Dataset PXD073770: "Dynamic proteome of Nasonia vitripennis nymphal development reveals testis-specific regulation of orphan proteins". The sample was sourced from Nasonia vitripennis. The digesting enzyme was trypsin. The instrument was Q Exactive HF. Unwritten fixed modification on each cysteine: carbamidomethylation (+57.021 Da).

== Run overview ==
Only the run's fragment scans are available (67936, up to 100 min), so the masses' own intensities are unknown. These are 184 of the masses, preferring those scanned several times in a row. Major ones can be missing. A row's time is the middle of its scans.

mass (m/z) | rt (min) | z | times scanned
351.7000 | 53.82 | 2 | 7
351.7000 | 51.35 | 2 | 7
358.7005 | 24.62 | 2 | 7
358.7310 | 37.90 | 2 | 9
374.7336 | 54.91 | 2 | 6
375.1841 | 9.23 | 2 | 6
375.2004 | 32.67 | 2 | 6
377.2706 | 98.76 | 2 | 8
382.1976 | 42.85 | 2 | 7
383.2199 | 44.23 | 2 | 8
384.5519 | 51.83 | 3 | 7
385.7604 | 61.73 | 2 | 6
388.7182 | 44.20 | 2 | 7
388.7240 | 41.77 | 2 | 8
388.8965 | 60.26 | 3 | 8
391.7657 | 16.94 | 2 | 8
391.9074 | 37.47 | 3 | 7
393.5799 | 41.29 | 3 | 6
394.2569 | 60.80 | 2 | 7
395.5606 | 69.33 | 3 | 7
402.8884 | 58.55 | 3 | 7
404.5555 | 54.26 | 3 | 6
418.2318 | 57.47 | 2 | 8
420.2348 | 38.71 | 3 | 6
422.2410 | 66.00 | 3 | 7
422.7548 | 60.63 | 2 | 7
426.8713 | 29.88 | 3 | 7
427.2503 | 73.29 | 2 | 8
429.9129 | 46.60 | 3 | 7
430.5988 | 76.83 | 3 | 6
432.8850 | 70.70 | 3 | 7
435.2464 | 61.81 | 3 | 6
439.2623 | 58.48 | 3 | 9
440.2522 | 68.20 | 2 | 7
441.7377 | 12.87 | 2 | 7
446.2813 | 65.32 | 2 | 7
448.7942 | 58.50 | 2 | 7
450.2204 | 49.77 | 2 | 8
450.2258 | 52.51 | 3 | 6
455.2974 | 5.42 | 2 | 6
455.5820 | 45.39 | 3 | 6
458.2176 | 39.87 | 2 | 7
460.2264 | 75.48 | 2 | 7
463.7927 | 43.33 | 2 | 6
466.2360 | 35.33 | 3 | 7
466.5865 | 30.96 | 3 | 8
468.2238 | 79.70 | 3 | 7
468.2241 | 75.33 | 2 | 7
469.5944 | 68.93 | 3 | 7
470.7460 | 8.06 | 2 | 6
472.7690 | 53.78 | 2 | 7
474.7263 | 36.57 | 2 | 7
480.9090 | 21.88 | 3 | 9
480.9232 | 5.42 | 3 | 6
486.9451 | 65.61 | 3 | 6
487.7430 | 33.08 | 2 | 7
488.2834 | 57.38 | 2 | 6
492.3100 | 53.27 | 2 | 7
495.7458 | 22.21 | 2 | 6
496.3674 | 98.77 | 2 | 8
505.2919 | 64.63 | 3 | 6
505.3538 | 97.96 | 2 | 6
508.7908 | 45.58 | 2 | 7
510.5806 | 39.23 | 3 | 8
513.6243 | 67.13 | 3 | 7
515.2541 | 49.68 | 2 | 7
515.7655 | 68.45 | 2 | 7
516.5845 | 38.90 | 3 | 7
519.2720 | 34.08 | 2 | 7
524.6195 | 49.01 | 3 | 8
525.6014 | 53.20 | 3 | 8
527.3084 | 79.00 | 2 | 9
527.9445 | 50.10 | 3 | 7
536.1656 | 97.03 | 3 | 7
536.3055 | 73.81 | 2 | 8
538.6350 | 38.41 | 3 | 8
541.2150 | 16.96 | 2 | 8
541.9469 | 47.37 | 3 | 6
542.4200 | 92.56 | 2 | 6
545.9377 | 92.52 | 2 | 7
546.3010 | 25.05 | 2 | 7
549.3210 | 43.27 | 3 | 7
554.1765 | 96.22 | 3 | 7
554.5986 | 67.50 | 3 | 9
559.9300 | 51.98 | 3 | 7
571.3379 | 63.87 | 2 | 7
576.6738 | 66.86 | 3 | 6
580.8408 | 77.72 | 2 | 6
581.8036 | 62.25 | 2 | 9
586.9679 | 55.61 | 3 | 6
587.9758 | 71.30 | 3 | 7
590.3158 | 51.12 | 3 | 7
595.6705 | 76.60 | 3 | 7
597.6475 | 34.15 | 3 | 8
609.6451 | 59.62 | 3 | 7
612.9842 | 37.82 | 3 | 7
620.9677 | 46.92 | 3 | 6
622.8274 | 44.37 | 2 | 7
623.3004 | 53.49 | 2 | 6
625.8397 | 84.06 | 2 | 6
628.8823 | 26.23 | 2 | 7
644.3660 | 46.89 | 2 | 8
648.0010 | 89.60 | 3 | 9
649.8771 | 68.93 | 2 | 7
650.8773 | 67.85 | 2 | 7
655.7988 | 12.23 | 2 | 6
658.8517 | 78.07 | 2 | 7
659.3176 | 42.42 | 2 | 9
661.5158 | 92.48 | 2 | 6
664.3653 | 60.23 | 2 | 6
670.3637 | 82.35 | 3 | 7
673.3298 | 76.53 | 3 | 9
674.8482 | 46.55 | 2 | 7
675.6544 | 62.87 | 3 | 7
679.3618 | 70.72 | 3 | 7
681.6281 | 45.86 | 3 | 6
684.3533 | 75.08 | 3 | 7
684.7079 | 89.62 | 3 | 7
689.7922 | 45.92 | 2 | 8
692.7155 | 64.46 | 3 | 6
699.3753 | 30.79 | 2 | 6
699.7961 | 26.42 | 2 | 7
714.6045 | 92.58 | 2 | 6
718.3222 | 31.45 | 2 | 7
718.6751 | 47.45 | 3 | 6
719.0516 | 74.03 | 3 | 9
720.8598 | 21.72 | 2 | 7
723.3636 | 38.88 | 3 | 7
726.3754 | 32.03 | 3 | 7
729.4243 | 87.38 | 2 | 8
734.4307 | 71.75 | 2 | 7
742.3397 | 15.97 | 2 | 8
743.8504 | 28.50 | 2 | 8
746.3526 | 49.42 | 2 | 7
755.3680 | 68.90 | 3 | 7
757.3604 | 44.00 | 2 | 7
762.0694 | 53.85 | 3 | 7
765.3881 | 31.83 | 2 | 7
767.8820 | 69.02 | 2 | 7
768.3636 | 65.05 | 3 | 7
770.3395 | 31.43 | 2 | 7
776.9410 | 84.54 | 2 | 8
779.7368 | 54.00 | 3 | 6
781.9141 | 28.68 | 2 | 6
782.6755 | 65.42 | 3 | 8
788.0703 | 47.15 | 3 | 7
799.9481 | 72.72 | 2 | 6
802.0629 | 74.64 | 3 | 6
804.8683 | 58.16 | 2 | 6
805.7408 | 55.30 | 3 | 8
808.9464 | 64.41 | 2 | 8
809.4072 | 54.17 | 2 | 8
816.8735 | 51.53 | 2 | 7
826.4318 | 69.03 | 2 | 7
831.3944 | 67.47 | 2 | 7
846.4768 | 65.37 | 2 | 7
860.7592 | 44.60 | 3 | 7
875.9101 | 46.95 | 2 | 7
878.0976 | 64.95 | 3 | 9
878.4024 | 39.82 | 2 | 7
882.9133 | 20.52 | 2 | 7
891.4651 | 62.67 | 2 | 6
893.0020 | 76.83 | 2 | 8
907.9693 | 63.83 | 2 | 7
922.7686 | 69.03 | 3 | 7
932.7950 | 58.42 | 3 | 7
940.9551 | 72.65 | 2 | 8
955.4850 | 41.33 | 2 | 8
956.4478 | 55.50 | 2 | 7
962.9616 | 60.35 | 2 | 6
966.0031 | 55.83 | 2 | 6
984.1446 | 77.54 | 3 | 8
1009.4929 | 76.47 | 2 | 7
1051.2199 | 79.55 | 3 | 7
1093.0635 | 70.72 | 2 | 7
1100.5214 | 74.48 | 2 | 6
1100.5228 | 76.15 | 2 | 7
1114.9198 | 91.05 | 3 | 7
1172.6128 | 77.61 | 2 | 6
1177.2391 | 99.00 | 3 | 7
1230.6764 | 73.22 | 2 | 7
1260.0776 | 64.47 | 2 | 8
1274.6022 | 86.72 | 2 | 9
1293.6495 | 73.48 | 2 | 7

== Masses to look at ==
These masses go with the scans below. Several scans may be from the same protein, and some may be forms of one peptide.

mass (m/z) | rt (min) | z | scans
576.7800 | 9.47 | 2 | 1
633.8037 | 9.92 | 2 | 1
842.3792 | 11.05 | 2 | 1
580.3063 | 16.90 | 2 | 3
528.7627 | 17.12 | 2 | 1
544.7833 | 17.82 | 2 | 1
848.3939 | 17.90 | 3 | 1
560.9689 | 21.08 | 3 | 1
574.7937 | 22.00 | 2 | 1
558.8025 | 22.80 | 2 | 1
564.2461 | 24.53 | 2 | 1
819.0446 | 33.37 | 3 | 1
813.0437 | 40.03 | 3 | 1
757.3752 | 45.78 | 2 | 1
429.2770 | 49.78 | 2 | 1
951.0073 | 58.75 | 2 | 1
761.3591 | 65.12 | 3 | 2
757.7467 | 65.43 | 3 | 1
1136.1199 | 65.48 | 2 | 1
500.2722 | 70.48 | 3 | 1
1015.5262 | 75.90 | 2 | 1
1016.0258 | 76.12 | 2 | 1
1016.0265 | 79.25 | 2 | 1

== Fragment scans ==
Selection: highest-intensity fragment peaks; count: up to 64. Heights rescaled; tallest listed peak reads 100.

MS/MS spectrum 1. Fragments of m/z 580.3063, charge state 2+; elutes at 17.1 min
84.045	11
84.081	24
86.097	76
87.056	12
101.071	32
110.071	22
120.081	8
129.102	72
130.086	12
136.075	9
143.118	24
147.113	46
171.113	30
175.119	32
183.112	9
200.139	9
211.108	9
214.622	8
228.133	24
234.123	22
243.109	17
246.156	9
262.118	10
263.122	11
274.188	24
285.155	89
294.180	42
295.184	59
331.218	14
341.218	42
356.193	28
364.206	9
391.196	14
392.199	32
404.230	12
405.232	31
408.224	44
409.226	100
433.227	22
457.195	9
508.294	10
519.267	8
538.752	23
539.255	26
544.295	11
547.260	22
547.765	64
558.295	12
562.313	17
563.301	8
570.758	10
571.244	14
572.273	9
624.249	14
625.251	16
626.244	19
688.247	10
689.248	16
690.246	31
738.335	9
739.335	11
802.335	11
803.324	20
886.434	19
Top candidate: not identified

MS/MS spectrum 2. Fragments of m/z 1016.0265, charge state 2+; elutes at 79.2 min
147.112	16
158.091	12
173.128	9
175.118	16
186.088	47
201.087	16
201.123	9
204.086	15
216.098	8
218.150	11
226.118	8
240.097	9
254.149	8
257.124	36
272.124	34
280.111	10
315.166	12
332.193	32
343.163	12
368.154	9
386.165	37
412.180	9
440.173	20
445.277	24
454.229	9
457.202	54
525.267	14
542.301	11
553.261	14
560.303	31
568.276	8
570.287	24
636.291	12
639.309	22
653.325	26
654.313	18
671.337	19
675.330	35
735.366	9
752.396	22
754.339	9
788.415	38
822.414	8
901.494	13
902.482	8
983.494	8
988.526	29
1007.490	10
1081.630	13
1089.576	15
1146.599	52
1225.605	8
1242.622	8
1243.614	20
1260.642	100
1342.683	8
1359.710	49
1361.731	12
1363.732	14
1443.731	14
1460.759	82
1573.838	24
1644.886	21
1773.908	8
Top candidate: NAAEALTVNGTSIIDDINAK via the M+1 peak, probability 0.99
Assignments: {"y(1)": 147.112, "a(2)": 158.091, "b(2)": 186.088, "AE internal": 201.087, "y(2)-17": 201.123, "y(2)": 218.150, "b(3)-17": 240.097, "b(3)": 257.124, "AAE internal": 272.124, "y(3)-17": 315.166, "y(3)": 332.193, "DIN internal": 343.163, "b(4)-18": 368.154, "b(4)": 386.165, "b(5)-17": 440.173, "y(4)": 445.277, "b(5)": 457.202, "b(6)-17": 553.261, "y(5)": 560.303, "b(6)": 570.287, "b(7)-18": 653.325, "b(7)-17": 654.313, "b(7)": 671.337, "y(6)": 675.330, "b(8)-18": 752.396, "y(7)": 788.415, "y(8)": 901.494, "y(9)": 988.526, "y(10)": 1089.576, "y(11)": 1146.599, "b(13)-17": 1225.605, "b(13)": 1242.622, "y(12)-17": 1243.614, "y(12)": 1260.642, "y(13)-17": 1342.683, "y(13)": 1359.710, "y(14)-17": 1443.731, "y(14)": 1460.759, "y(15)": 1573.838, "y(16)": 1644.886, "y(17)": 1773.908}

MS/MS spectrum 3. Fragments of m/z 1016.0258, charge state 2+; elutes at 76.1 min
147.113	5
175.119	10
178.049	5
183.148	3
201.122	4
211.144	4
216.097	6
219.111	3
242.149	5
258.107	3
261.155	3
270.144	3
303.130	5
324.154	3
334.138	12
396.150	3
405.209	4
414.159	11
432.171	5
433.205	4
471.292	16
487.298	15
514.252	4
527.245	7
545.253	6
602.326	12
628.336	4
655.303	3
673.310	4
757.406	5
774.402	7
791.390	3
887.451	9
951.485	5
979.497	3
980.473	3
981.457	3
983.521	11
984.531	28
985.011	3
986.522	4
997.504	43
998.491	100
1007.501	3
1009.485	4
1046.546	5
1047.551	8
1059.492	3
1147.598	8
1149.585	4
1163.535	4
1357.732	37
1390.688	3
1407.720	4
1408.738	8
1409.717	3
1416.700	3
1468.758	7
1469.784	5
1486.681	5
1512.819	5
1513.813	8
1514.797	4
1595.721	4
Top candidate: ESSQLQPLYPISTDPLNK via the M+1 peak, probability 0.99
Assignments: {"y(1)": 147.113, "y(2)": 261.155, "SSQ internal": 303.130, "b(4)-18": 414.159, "b(4)": 432.171, "y(4)": 471.292, "PISTD internal": 514.252, "b(5)-18": 527.245, "b(5)": 545.253, "b(6)-18": 655.303, "b(6)": 673.310, "y(7)": 774.402, "y(9)": 984.531, "y(10)": 1147.598, "y(12)": 1357.732, "y(13)-17": 1468.758}

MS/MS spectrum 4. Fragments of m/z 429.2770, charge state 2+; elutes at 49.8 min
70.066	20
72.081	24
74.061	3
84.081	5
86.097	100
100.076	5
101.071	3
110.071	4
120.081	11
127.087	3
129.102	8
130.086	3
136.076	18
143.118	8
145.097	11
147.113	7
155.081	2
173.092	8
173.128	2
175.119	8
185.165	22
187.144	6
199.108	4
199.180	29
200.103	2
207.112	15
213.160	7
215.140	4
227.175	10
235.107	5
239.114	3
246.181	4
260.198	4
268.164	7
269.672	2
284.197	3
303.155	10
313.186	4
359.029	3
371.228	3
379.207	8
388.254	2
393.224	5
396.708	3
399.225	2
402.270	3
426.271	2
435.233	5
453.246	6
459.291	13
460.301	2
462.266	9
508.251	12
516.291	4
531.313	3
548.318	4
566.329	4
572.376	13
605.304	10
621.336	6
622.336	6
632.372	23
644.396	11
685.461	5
Top candidate: ATLLAQLK, probability 0.99
Assignments: {"immonium T": 74.061, "immonium K-17": 84.081, "immonium L/I": 86.097, "immonium Q": 101.071, "y(1)-18": 129.102, "y(1)-17": 130.086, "a(2)": 145.097, "y(1)": 147.113, "b(2)-18": 155.081, "b(2)": 173.092, "y(2)": 260.198, "b(3)-18": 268.164, "LAQ internal": 313.186, "y(3)-17": 371.228, "y(3)": 388.254, "LLAQ internal": 426.271, "y(4)": 459.291, "y(5)": 572.376, "y(6)": 685.461}
Likely interfering peptide: ITHTLIPEGFR [z=3] - y(1) 175.119, b(2) 215.140, y(3) 379.207, b(4) 453.246, y(4) 508.251, b(5) 566.329, y(5) 605.304

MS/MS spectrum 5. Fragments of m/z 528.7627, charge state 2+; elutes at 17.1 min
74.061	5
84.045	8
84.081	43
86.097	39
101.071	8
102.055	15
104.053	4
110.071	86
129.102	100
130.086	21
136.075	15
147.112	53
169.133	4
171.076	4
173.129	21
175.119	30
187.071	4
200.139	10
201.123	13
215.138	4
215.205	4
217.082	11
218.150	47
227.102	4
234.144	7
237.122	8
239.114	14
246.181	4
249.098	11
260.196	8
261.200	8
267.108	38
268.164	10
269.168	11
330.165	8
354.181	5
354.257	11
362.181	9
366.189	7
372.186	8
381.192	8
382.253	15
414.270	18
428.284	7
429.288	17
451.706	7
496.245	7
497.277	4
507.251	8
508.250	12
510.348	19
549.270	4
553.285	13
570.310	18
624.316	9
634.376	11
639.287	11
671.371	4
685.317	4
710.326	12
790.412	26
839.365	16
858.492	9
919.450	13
Top candidate: HELQMAEAK, probability 0.99
Assignments: {"immonium E-18": 84.045, "immonium K-17": 84.081, "immonium L/I": 86.097, "immonium Q": 101.071, "immonium E": 102.055, "immonium M": 104.053, "immonium H": 110.071, "y(1)-18": 129.102, "y(1)-17": 130.086, "y(1)": 147.112, "y(2)-18": 200.139, "y(2)-17": 201.123, "y(2)": 218.150, "a(2)": 239.114, "b(2)-18": 249.098, "b(2)": 267.108, "y(3)-17": 330.165, "b(3)-18": 362.181, "b(4)": 508.250, "y(5)": 549.270, "b(5)": 639.287, "b(6)": 710.326, "y(7)": 790.412, "b(7)": 839.365, "y(8)": 919.450}

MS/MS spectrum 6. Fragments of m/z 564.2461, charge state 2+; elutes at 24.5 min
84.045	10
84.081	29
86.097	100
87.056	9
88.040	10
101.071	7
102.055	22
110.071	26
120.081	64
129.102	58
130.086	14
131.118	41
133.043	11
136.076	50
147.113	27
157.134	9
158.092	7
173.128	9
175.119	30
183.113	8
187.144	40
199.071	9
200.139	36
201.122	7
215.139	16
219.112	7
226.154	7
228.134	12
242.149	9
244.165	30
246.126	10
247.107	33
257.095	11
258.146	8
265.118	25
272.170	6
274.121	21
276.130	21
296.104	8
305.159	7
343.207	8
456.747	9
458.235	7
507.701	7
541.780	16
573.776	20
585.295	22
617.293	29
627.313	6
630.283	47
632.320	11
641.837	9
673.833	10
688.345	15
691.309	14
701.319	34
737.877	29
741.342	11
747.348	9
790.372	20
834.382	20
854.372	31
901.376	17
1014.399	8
Top candidate: LCYDM[Oxidation]ANPK, probability 0.99
Assignments: {"immonium K-17": 84.081, "immonium L/I": 86.097, "immonium N": 87.056, "immonium D": 88.040, "y(1)-18": 129.102, "y(1)-17": 130.086, "immonium C(cam)": 133.043, "immonium Y": 136.076, "y(1)": 147.113, "y(2)-18": 226.154, "y(2)": 244.165, "a(2)": 246.126, "b(2)": 274.121, "y(8)^2+": 507.701, "y(6)-64": 627.313, "y(6)": 691.309, "y(7)-64": 790.372, "y(7)": 854.372, "y(8)": 1014.399}

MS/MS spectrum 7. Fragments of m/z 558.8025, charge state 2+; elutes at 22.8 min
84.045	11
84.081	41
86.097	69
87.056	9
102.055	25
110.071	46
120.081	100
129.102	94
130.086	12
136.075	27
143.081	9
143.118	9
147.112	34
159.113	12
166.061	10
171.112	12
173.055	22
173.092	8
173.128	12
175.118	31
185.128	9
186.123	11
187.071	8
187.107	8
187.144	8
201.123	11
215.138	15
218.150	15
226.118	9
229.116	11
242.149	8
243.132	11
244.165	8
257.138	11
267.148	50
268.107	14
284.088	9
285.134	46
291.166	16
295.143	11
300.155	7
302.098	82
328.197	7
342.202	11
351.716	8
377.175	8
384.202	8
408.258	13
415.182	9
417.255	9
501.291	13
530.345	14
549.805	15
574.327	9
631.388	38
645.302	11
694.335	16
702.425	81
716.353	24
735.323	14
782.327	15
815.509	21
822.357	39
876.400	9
Top candidate: DGEIATLNRK, probability 0.99
Assignments: {"immonium E-18": 84.045, "immonium K-17": 84.081, "immonium L/I": 86.097, "immonium N": 87.056, "immonium E": 102.055, "y(1)-18": 129.102, "y(1)-17": 130.086, "y(1)": 147.112, "b(2)": 173.055, "b(3)-18": 284.088, "GEI internal": 300.155, "b(3)": 302.098, "y(6)^2+": 351.716, "y(7)^2+": 408.258, "b(4)": 415.182, "y(3)": 417.255, "y(9)^2+": 501.291, "y(4)": 530.345, "y(5)": 631.388, "y(6)": 702.425, "y(7)": 815.509}

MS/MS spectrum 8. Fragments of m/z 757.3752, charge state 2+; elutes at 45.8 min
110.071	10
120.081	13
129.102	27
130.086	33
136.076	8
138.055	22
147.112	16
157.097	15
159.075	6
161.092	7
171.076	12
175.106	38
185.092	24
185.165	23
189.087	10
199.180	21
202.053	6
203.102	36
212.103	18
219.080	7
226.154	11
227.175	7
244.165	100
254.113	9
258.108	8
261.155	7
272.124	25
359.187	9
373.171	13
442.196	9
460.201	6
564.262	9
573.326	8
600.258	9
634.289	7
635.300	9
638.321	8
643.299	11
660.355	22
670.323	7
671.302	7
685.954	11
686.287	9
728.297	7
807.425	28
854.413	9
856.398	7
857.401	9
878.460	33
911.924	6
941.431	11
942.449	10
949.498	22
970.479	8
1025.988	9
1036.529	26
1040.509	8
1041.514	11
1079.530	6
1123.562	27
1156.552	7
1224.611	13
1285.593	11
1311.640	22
Top candidate: TTSTSSAAFSTLDPK, probability 0.99
Assignments: {"immonium F": 120.081, "y(1)-18": 129.102, "y(1)-17": 130.086, "y(1)": 147.112, "SA internal": 159.075, "TS-28 internal": 161.092, "TS-18 internal": 171.076, "a(2)": 175.106, "b(2)-18": 185.092, "TS internal": 189.087, "b(2)": 203.102, "y(2)-18": 226.154, "y(2)": 244.165, "b(3)-18": 272.124, "b(4)-18": 373.171, "b(5)-18": 460.201, "y(5)": 573.326, "y(6)": 660.355, "y(7)": 807.425, "y(8)": 878.460, "y(9)": 949.498, "y(10)": 1036.529, "y(11)": 1123.562, "y(12)": 1224.611, "y(13)": 1311.640}

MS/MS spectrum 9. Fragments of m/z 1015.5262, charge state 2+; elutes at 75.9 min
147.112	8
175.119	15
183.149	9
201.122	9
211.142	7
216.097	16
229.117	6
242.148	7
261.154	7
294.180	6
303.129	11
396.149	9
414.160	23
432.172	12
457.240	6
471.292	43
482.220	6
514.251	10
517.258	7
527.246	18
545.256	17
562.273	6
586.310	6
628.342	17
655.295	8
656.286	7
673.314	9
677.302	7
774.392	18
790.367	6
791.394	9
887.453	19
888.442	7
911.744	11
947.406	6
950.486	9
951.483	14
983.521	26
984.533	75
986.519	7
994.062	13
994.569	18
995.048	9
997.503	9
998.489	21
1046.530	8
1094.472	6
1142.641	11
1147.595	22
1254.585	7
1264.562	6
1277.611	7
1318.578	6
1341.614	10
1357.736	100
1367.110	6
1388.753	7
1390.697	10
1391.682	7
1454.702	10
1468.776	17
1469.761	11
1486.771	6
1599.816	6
Top candidate: ESSQLQPLYPISTDPLNK, probability 0.99
Assignments: {"y(1)": 147.112, "PL-28 internal": 183.149, "IS internal": 201.122, "PL internal": 211.142, "SQ internal": 216.097, "QL internal": 242.148, "y(2)": 261.154, "SSQ internal": 303.129, "b(4)-18": 414.160, "b(4)": 432.172, "SQLQ internal": 457.240, "y(4)": 471.292, "PISTD internal": 514.251, "a(5)": 517.258, "b(5)-18": 527.246, "b(5)": 545.256, "b(6)-17": 656.286, "b(6)": 673.314, "y(7)": 774.392, "y(9)": 984.533, "y(10)": 1147.595, "y(12)": 1357.736, "y(13)-17": 1468.776}

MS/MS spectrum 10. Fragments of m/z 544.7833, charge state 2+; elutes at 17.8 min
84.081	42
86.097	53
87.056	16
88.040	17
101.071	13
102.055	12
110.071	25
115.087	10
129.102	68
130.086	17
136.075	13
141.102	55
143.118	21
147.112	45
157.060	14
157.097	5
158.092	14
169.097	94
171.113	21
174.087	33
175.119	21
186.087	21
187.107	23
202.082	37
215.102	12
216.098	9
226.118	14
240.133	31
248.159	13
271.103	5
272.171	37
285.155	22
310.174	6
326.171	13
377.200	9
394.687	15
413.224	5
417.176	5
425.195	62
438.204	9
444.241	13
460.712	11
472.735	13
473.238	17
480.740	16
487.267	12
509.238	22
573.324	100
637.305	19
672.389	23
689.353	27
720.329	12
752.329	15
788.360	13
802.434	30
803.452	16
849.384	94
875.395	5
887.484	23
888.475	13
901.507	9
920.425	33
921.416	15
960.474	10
Top candidate: NSSQVPVETK, probability 0.99
Assignments: {"immonium K-17": 84.081, "a(1)": 87.056, "immonium Q": 101.071, "immonium E": 102.055, "y(1)-18": 129.102, "y(1)-17": 130.086, "y(1)": 147.112, "a(2)": 174.087, "b(2)": 202.082, "y(2)": 248.159, "b(3)-18": 271.103, "PVE internal": 326.171, "y(3)": 377.200, "b(4)": 417.176, "y(8)^2+": 444.241, "y(5)": 573.324, "y(6)": 672.389, "y(8)": 887.484}
Likely interfering peptide: APAPDQNYGR [z=2] - b(2) 169.097, y(1) 175.119, b(3) 240.133, y(5) 637.305, y(6) 752.329, y(7) 849.384, y(8) 920.425

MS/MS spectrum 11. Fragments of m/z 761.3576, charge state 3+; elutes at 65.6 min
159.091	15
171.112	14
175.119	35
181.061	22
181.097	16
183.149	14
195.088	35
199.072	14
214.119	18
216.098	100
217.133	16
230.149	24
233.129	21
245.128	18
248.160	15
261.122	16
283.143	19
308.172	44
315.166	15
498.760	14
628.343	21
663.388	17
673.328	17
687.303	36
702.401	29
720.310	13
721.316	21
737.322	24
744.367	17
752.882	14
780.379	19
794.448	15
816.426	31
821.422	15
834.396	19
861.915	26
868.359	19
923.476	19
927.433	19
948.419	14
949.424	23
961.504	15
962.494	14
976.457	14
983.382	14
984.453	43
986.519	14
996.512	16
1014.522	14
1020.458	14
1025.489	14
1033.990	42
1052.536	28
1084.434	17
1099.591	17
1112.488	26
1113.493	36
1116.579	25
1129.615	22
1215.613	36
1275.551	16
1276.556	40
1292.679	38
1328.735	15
Top candidate: SQVNMYTDKYEEFQSALTK, probability 0.99
Assignments: {"b(2)-17": 199.072, "b(2)": 216.098, "y(2)-18": 230.149, "y(2)": 248.160, "b(3)": 315.166, "y(13)^2+": 780.379, "y(7)": 794.448, "y(14)^2+": 861.915, "y(8)": 923.476, "y(15)^2+": 927.433, "y(16)^2+": 984.453, "y(17)-17^2+": 1025.489, "y(17)^2+": 1033.990, "y(9)": 1052.536}

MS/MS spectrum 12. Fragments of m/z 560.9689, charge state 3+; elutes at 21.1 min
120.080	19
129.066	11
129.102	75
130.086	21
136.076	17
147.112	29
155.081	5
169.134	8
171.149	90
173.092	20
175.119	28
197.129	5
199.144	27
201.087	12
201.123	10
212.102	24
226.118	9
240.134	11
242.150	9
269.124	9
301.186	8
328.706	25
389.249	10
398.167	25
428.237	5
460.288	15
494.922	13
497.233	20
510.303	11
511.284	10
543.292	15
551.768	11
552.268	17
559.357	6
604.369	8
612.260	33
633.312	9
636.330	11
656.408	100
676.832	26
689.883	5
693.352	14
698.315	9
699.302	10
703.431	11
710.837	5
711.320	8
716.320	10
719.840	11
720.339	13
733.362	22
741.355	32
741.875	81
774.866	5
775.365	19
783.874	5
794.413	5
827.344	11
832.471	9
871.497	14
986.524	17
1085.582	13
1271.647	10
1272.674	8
Top candidate: VVPNGEVDSQPVANKK, probability 0.99
Assignments: {"y(1)-18": 129.102, "y(1)-17": 130.086, "y(1)": 147.112, "VP-28 internal": 169.134, "a(2)": 171.149, "VP internal": 197.129, "b(2)": 199.144, "PN internal": 212.102, "QP internal": 226.118, "PNG internal": 269.124, "y(6)^2+": 328.706, "y(3)": 389.249, "PNGE internal": 398.167, "y(4)": 460.288, "y(14)^3+": 494.922, "PNGEV internal": 497.233, "PVANK internal": 510.303, "y(10)^2+": 543.292, "y(5)": 559.357, "PNGEVD internal": 612.260, "y(12)^2+": 636.330, "y(6)": 656.408, "y(13)^2+": 693.352, "y(14)-17^2+": 733.362, "y(14)^2+": 741.875, "y(8)": 871.497, "y(9)": 986.524, "y(10)": 1085.582, "y(12)": 1271.647}

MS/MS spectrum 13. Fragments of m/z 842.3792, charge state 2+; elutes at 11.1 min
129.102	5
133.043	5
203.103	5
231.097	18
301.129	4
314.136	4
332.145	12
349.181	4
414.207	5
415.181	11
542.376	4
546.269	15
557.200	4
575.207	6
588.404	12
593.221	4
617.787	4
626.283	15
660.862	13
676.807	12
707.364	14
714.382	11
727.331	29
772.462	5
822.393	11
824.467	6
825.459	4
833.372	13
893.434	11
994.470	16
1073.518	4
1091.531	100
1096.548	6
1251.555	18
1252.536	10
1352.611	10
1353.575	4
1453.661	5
Top candidate: TETTCPTADKTESSR, probability 0.99
Assignments: {"immonium C(cam)": 133.043, "a(2)": 203.103, "b(2)": 231.097, "b(3)-18": 314.136, "b(3)": 332.145, "y(3)": 349.181, "b(4)-18": 415.181, "y(10)^2+": 546.269, "b(5)-18": 575.207, "b(5)": 593.221, "y(11)^2+": 626.283, "y(12)^2+": 676.807, "y(6)": 707.364, "y(13)^2+": 727.331, "y(7)": 822.393, "precursor-18^2+": 833.372, "y(8)": 893.434, "y(9)": 994.470, "y(10)-18": 1073.518, "y(10)": 1091.531, "y(11)": 1251.555, "y(12)": 1352.611, "y(13)": 1453.661}

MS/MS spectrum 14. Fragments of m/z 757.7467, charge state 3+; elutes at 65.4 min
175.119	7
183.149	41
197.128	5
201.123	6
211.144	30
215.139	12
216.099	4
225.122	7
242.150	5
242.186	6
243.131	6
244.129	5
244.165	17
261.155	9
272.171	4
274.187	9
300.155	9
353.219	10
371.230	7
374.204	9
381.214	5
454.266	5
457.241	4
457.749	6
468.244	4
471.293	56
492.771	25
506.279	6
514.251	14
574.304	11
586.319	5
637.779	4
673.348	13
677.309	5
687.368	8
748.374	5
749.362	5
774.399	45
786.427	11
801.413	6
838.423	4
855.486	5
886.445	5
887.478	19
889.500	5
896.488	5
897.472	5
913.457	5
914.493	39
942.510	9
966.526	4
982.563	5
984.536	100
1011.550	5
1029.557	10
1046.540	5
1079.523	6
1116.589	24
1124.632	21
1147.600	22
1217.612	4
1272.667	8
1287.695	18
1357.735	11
Against scan 9, this peptide measures about 241.18 Da heavier. Recurring here: scan 9's y(2), y(4), y(7), y(9), y(10) and y(12). Shifted by that mass: scan 9's b(4) to 673.348 (b(6) here), b(6) to 914.493 (b(8) here).
Top candidate: LKESSQLQPLYPISTDPLNK, probability 0.99
Assignments: {"PL-28 internal": 183.149, "IS internal": 201.123, "PL internal": 211.144, "SQ internal": 216.099, "QL internal": 242.150, "b(2)": 242.186, "y(2)-17": 244.129, "y(2)": 261.155, "b(3)-18": 353.219, "b(3)": 371.230, "PLY internal": 374.204, "y(4)-17": 454.266, "SQLQ internal": 457.241, "b(8)^2+": 457.749, "y(4)": 471.293, "y(9)^2+": 492.771, "b(9)^2+": 506.279, "PISTD internal": 514.251, "y(10)^2+": 574.304, "y(5)": 586.319, "b(6)": 673.348, "y(6)": 687.368, "y(7)": 774.399, "y(8)": 887.478, "b(8)-18": 896.488, "b(8)-17": 897.472, "b(8)": 914.493, "y(9)-18": 966.526, "y(9)": 984.536, "b(9)": 1011.550, "b(10)": 1124.632, "y(10)": 1147.600, "b(11)": 1287.695, "y(12)": 1357.735}

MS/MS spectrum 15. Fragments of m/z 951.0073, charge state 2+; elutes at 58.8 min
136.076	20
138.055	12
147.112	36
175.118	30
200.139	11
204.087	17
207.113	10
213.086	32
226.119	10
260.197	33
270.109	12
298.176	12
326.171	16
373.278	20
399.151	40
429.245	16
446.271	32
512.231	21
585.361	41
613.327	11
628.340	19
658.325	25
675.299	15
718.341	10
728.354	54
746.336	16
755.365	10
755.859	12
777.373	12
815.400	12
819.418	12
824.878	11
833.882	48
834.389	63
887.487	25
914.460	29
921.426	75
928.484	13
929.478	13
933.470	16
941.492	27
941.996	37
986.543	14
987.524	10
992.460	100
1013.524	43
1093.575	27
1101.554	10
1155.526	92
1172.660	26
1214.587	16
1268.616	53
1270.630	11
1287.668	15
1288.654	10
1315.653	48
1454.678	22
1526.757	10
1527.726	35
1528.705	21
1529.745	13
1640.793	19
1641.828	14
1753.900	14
Top candidate: REEVVDSVVSNTPDIIK via the M+1 peak, probability 0.99
Assignments: {"y(1)": 147.112, "y(2)": 260.197, "PDI internal": 326.171, "y(3)": 373.278, "y(5)": 585.361, "b(5)": 613.327, "b(12)^2+": 658.325, "b(6)": 728.354, "b(14)-18^2+": 755.365, "b(14)-17^2+": 755.859, "b(7)": 815.400, "y(8)": 887.487, "b(8)": 914.460, "precursor-18^2+": 941.492, "precursor-17^2+": 941.996, "y(9)": 986.543, "b(9)": 1013.524, "y(11)": 1172.660, "b(11)": 1214.587, "y(12)-17": 1270.630, "y(12)": 1287.668, "b(12)": 1315.653, "b(14)": 1527.726, "b(15)": 1640.793, "b(16)": 1753.900}

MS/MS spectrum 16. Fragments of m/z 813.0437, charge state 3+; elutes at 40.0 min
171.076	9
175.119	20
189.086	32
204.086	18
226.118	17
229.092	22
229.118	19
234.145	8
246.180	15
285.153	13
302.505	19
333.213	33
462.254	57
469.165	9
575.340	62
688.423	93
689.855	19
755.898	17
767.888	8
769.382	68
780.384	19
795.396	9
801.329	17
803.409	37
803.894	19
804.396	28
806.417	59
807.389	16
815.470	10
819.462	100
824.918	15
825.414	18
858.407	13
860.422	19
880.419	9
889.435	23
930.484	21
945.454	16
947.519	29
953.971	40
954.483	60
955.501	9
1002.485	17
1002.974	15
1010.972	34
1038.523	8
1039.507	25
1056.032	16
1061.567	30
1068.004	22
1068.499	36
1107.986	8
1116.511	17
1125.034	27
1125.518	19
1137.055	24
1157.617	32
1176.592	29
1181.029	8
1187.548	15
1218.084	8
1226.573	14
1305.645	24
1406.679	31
Top candidate: STNNNEENKTEDNQMLIESVK, probability 0.99
Assignments: {"b(2)-18": 171.076, "b(2)": 189.086, "NN internal": 229.092, "y(2)": 246.180, "y(3)": 333.213, "y(4)": 462.254, "y(5)": 575.340, "y(6)": 688.423, "y(13)^2+": 767.888, "b(14)-17^2+": 801.329, "y(7)": 819.462, "y(14)^2+": 824.918, "y(14)^2+ iso1": 825.414, "y(15)-18^2+": 880.419, "y(15)^2+": 889.435, "y(8)-17": 930.484, "y(16)-17^2+": 945.454, "y(8)": 947.519, "y(16)^2+": 953.971, "y(17)^2+": 1010.972, "y(9)": 1061.567, "y(18)^2+": 1068.004, "y(18)^2+ iso1": 1068.499, "y(19)-17^2+": 1116.511, "y(19)^2+": 1125.034, "y(10)": 1176.592, "y(11)": 1305.645, "y(12)": 1406.679}

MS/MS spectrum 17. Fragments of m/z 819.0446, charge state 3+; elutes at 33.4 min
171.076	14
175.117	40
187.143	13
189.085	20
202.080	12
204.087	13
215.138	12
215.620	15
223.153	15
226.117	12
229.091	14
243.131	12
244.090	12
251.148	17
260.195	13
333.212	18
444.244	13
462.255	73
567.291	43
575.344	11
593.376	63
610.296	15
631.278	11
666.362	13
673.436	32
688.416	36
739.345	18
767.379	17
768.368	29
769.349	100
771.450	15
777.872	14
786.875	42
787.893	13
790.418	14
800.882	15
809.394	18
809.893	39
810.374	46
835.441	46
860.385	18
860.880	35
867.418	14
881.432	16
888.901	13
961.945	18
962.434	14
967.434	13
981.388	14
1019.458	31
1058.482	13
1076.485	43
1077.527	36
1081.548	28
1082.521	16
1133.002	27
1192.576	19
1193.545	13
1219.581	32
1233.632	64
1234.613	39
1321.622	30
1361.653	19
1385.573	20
Top candidate: STNNNEENKTEDNQM[Oxidation]LIESVK via the M+2 peak, probability 0.45; else STNNN[Deamidated]EENKTEDNQM[Oxidation]LIESVK via the M+1 peak, probability 0.30; else STNNNEEN[Deamidated]KTEDNQM[Oxidation]LIESVK via the M+1 peak, probability 0.10
The 1 Da shift has two readings: isotope or deamidation.
Assignments for the leading candidate: {"b(2)-18": 171.076, "b(2)": 189.085, "y(3)": 333.212, "y(4)-18": 444.244, "y(4)": 462.255, "y(5)": 575.344, "y(6)": 688.416, "y(13)-17^2+": 767.379, "y(7)-64": 771.450, "y(7)": 835.441, "y(15)-17^2+": 888.901, "y(16)^2+": 961.945, "y(19)^2+": 1133.002, "y(10)": 1192.576, "y(11)": 1321.622}

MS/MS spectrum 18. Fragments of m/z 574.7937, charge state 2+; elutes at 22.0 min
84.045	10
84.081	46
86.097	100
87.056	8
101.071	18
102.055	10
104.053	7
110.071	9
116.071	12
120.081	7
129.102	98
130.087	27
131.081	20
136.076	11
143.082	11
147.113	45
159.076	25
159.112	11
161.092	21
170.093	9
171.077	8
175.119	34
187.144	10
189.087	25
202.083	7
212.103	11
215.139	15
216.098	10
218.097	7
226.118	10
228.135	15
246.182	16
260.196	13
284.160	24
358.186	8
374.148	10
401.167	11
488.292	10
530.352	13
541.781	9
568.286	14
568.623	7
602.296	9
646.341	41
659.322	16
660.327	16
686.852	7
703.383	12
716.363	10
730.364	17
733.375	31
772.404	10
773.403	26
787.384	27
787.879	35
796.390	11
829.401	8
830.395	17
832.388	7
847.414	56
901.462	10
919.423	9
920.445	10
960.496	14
Top candidate: STINSPSTDVK, probability 0.99
Assignments: {"immonium K-17": 84.081, "immonium L/I": 86.097, "immonium N": 87.056, "y(1)-18": 129.102, "y(1)-17": 130.087, "y(1)": 147.113, "a(2)": 161.092, "b(2)-18": 171.077, "b(2)": 189.087, "y(2)": 246.182, "b(3)-18": 284.160, "y(7)-18^2+": 358.186, "PSTD internal": 401.167, "y(6)": 646.341, "y(7)": 733.375, "y(8)-18": 829.401, "y(8)-17": 830.395, "y(8)": 847.414, "y(9)": 960.496}

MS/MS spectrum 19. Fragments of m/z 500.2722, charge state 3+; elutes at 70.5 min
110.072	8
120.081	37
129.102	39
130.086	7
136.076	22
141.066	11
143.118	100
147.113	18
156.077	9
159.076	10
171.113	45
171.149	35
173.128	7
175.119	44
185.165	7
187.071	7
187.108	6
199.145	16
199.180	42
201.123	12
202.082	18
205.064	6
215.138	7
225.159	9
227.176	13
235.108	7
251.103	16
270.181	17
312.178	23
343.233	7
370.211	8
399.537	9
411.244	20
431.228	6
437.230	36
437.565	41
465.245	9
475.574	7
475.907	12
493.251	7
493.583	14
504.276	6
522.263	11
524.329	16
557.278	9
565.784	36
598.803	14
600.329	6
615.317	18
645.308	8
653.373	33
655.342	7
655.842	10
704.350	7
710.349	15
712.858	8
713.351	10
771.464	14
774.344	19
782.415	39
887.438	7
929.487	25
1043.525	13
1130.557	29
Top candidate: GLVVSNFEELVHR, probability 0.99
Assignments: {"immonium H": 110.072, "immonium F": 120.081, "a(2)": 143.118, "b(2)": 171.113, "VV-28 internal": 171.149, "y(1)": 175.119, "VS internal": 187.108, "VV internal": 199.145, "SN internal": 202.082, "b(3)": 270.181, "y(2)": 312.178, "y(3)": 411.244, "y(7)^2+": 465.245, "y(8)^2+": 522.263, "y(4)": 524.329, "y(9)^2+": 565.784, "y(10)^2+": 615.317, "y(5)": 653.373, "y(11)-18^2+": 655.842, "y(6)": 782.415, "y(7)": 929.487, "y(8)": 1043.525, "y(9)": 1130.557}

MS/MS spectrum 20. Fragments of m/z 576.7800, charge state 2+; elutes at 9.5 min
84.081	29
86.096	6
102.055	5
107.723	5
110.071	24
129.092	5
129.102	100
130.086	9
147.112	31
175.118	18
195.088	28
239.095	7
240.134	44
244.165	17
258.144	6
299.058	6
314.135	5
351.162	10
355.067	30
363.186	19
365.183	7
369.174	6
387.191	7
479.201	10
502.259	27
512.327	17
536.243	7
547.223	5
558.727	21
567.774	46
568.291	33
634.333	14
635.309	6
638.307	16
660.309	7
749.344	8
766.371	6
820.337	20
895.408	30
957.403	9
Top candidate: EKEQFQSEK, probability 0.99
Assignments: {"immonium K-17": 84.081, "a(1)": 102.055, "y(1)-18": 129.102, "y(1)-17": 130.086, "y(1)": 147.112, "b(2)-18": 240.134, "b(2)": 258.144, "y(3)": 363.186, "b(3)-18": 369.174, "b(3)": 387.191, "precursor-18^2+": 567.774, "y(5)": 638.307, "y(6)-17": 749.344, "y(6)": 766.371, "y(7)": 895.408}

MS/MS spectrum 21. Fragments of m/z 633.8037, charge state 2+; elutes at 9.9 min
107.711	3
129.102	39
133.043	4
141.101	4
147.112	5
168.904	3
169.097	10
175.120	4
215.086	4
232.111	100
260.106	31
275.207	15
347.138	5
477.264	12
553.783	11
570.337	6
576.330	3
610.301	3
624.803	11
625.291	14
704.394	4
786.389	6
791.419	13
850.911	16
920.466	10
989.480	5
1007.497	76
Top candidate: CVSESQVSDKK, probability 0.99
Assignments: {"y(1)-18": 129.102, "a(1)": 133.043, "y(1)": 147.112, "a(2)": 232.111, "b(2)": 260.106, "y(2)": 275.207, "b(3)": 347.138, "y(4)": 477.264, "y(10)^2+": 553.783, "y(5)": 576.330, "precursor-18^2+": 624.803, "precursor-17^2+": 625.291, "y(6)": 704.394, "y(7)": 791.419, "y(8)": 920.466, "y(9)-18": 989.480, "y(9)": 1007.497}

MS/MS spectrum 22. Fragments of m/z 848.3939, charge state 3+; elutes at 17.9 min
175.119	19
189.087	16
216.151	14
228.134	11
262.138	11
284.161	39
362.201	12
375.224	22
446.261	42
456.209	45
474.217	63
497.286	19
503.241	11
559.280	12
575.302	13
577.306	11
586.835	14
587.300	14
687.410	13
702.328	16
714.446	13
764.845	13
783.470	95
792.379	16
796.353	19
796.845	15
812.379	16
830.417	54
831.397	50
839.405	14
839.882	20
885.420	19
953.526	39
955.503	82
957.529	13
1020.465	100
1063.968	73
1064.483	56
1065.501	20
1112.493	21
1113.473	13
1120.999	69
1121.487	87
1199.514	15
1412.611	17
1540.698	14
Top candidate: STINSPSTDVKSESSTECNKNEK via the M+1 peak, probability 0.90
Assignments: {"b(2)": 189.087, "b(3)-18": 284.161, "b(5)": 503.241, "y(6)": 792.379, "y(18)^2+": 1020.465, "y(19)^2+": 1063.968, "y(20)-17^2+": 1112.493, "y(20)^2+": 1120.999, "y(12)": 1412.611, "y(13)": 1540.698}

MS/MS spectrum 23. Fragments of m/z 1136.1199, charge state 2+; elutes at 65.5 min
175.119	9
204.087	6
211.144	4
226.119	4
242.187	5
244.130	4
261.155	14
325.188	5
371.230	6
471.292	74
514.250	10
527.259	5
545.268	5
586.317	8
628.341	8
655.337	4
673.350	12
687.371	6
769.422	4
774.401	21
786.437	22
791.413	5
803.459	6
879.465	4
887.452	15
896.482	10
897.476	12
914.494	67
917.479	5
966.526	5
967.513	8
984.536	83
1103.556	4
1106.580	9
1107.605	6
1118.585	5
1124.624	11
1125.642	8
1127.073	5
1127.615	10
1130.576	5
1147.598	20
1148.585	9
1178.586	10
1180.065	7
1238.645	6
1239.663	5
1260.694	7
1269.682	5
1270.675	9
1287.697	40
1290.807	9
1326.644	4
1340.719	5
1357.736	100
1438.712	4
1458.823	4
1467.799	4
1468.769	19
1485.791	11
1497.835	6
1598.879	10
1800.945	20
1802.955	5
Same neutral mass as scan 14, in a different charge state and at about the same time. Shared peaks include scan 14's y(2), y(4), y(5), y(6), y(7), y(9), y(10) and y(12).
Top candidate: LKESSQLQPLYPISTDPLNK, probability 0.99
Assignments: {"PL internal": 211.144, "QP internal": 226.119, "b(2)": 242.187, "y(2)-17": 244.130, "y(2)": 261.155, "PLN internal": 325.188, "b(3)": 371.230, "y(4)": 471.292, "PISTD internal": 514.250, "y(5)": 586.317, "b(6)-18": 655.337, "b(6)": 673.350, "y(6)": 687.371, "y(7)": 774.401, "b(7)": 786.437, "b(8)-18": 896.482, "b(8)-17": 897.476, "b(8)": 914.494, "y(9)-18": 966.526, "y(9)-17": 967.513, "y(9)": 984.536, "b(10)-17": 1107.605, "b(10)": 1124.624, "precursor-17^2+": 1127.615, "y(10)-17": 1130.576, "y(10)": 1147.598, "y(11)": 1260.694, "b(11)-18": 1269.682, "b(11)-17": 1270.675, "b(11)": 1287.697, "y(12)-17": 1340.719, "y(12)": 1357.736, "y(13)-18": 1467.799, "y(13)-17": 1468.769, "y(13)": 1485.791, "b(13)": 1497.835, "y(14)": 1598.879, "b(16)": 1800.945}

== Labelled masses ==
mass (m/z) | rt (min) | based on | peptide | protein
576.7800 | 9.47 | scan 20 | EKEQFQSEK | Alpha-taxilin (A0A7M7M1W5)
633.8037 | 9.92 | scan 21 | CVSESQVSDKK | Alpha-taxilin (A0A7M7M1W5)
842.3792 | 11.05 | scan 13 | TETTCPTADKTESSR | Alpha-taxilin (A0A7M7M1W5)
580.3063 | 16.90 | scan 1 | unknown | -
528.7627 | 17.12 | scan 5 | HELQMAEAK | Alpha-taxilin (A0A7M7M1W5)
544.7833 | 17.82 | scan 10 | NSSQVPVETK | Alpha-taxilin (A0A7M7M1W5)
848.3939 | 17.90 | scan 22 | STINSPSTDVKSESSTECNKNEK via the M+1 peak | Alpha-taxilin (A0A7M7M1W5)
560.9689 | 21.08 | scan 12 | VVPNGEVDSQPVANKK | Alpha-taxilin (A0A7M7M1W5)
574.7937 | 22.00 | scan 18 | STINSPSTDVK | Alpha-taxilin (A0A7M7M1W5)
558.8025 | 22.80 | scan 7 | DGEIATLNRK | Alpha-taxilin (A0A7M7M1W5)
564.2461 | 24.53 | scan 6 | LCYDM[Oxidation]ANPK | Cytochrome c oxidase subunit VIIa (A0A7M7G0X1)
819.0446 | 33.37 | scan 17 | STNNNEENKTEDNQM[Oxidation]LIESVK via the M+2 peak (uncertain) | Alpha-taxilin (A0A7M7M1W5)
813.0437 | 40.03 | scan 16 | STNNNEENKTEDNQMLIESVK | Alpha-taxilin (A0A7M7M1W5)
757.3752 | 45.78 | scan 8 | TTSTSSAAFSTLDPK | Cytochrome c oxidase subunit VIIa (A0A7M7G0X1)
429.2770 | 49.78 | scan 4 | ATLLAQLK | Alpha-taxilin (A0A7M7M1W5)
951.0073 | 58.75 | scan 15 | REEVVDSVVSNTPDIIK via the M+1 peak | Alpha-taxilin (A0A7M7M1W5)
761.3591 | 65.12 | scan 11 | SQVNMYTDKYEEFQSALTK | Alpha-taxilin (A0A7M7M1W5)
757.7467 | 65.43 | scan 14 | LKESSQLQPLYPISTDPLNK | Cytochrome c oxidase subunit VIIa (A0A7M7G0X1)
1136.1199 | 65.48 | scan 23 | LKESSQLQPLYPISTDPLNK | Cytochrome c oxidase subunit VIIa (A0A7M7G0X1)
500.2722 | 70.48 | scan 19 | GLVVSNFEELVHR | CIDE-N domain-containing protein (A0A7M7R2Y0)
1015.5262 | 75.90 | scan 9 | ESSQLQPLYPISTDPLNK | Cytochrome c oxidase subunit VIIa (A0A7M7G0X1)
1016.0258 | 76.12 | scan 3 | ESSQLQPLYPISTDPLNK via the M+1 peak | Cytochrome c oxidase subunit VIIa (A0A7M7G0X1)
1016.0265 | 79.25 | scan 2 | NAAEALTVNGTSIIDDINAK via the M+1 peak | Alpha-taxilin (A0A7M7M1W5)

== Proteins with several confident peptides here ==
- Scans 2, 4, 5, 7, 10, 11, 12, 13, 15, 16, 17, 18, 20, 21 and 22: 14 peptides of Alpha-taxilin (100122664, A0A7M7M1W5). These scans cover residues 103-111, 212-220, 265-283, 334-343, 359-366, 369-409, 419-433, 478-510, 530-557 and 585-600 of its 611 residues.
- Scans 3, 6, 8, 9, 14 and 23: 4 peptides of Cytochrome c oxidase subunit VIIa (100115623, A0A7M7G0X1). These scans cover residues 13-32, 50-64 and 109-117 of its 119 residues.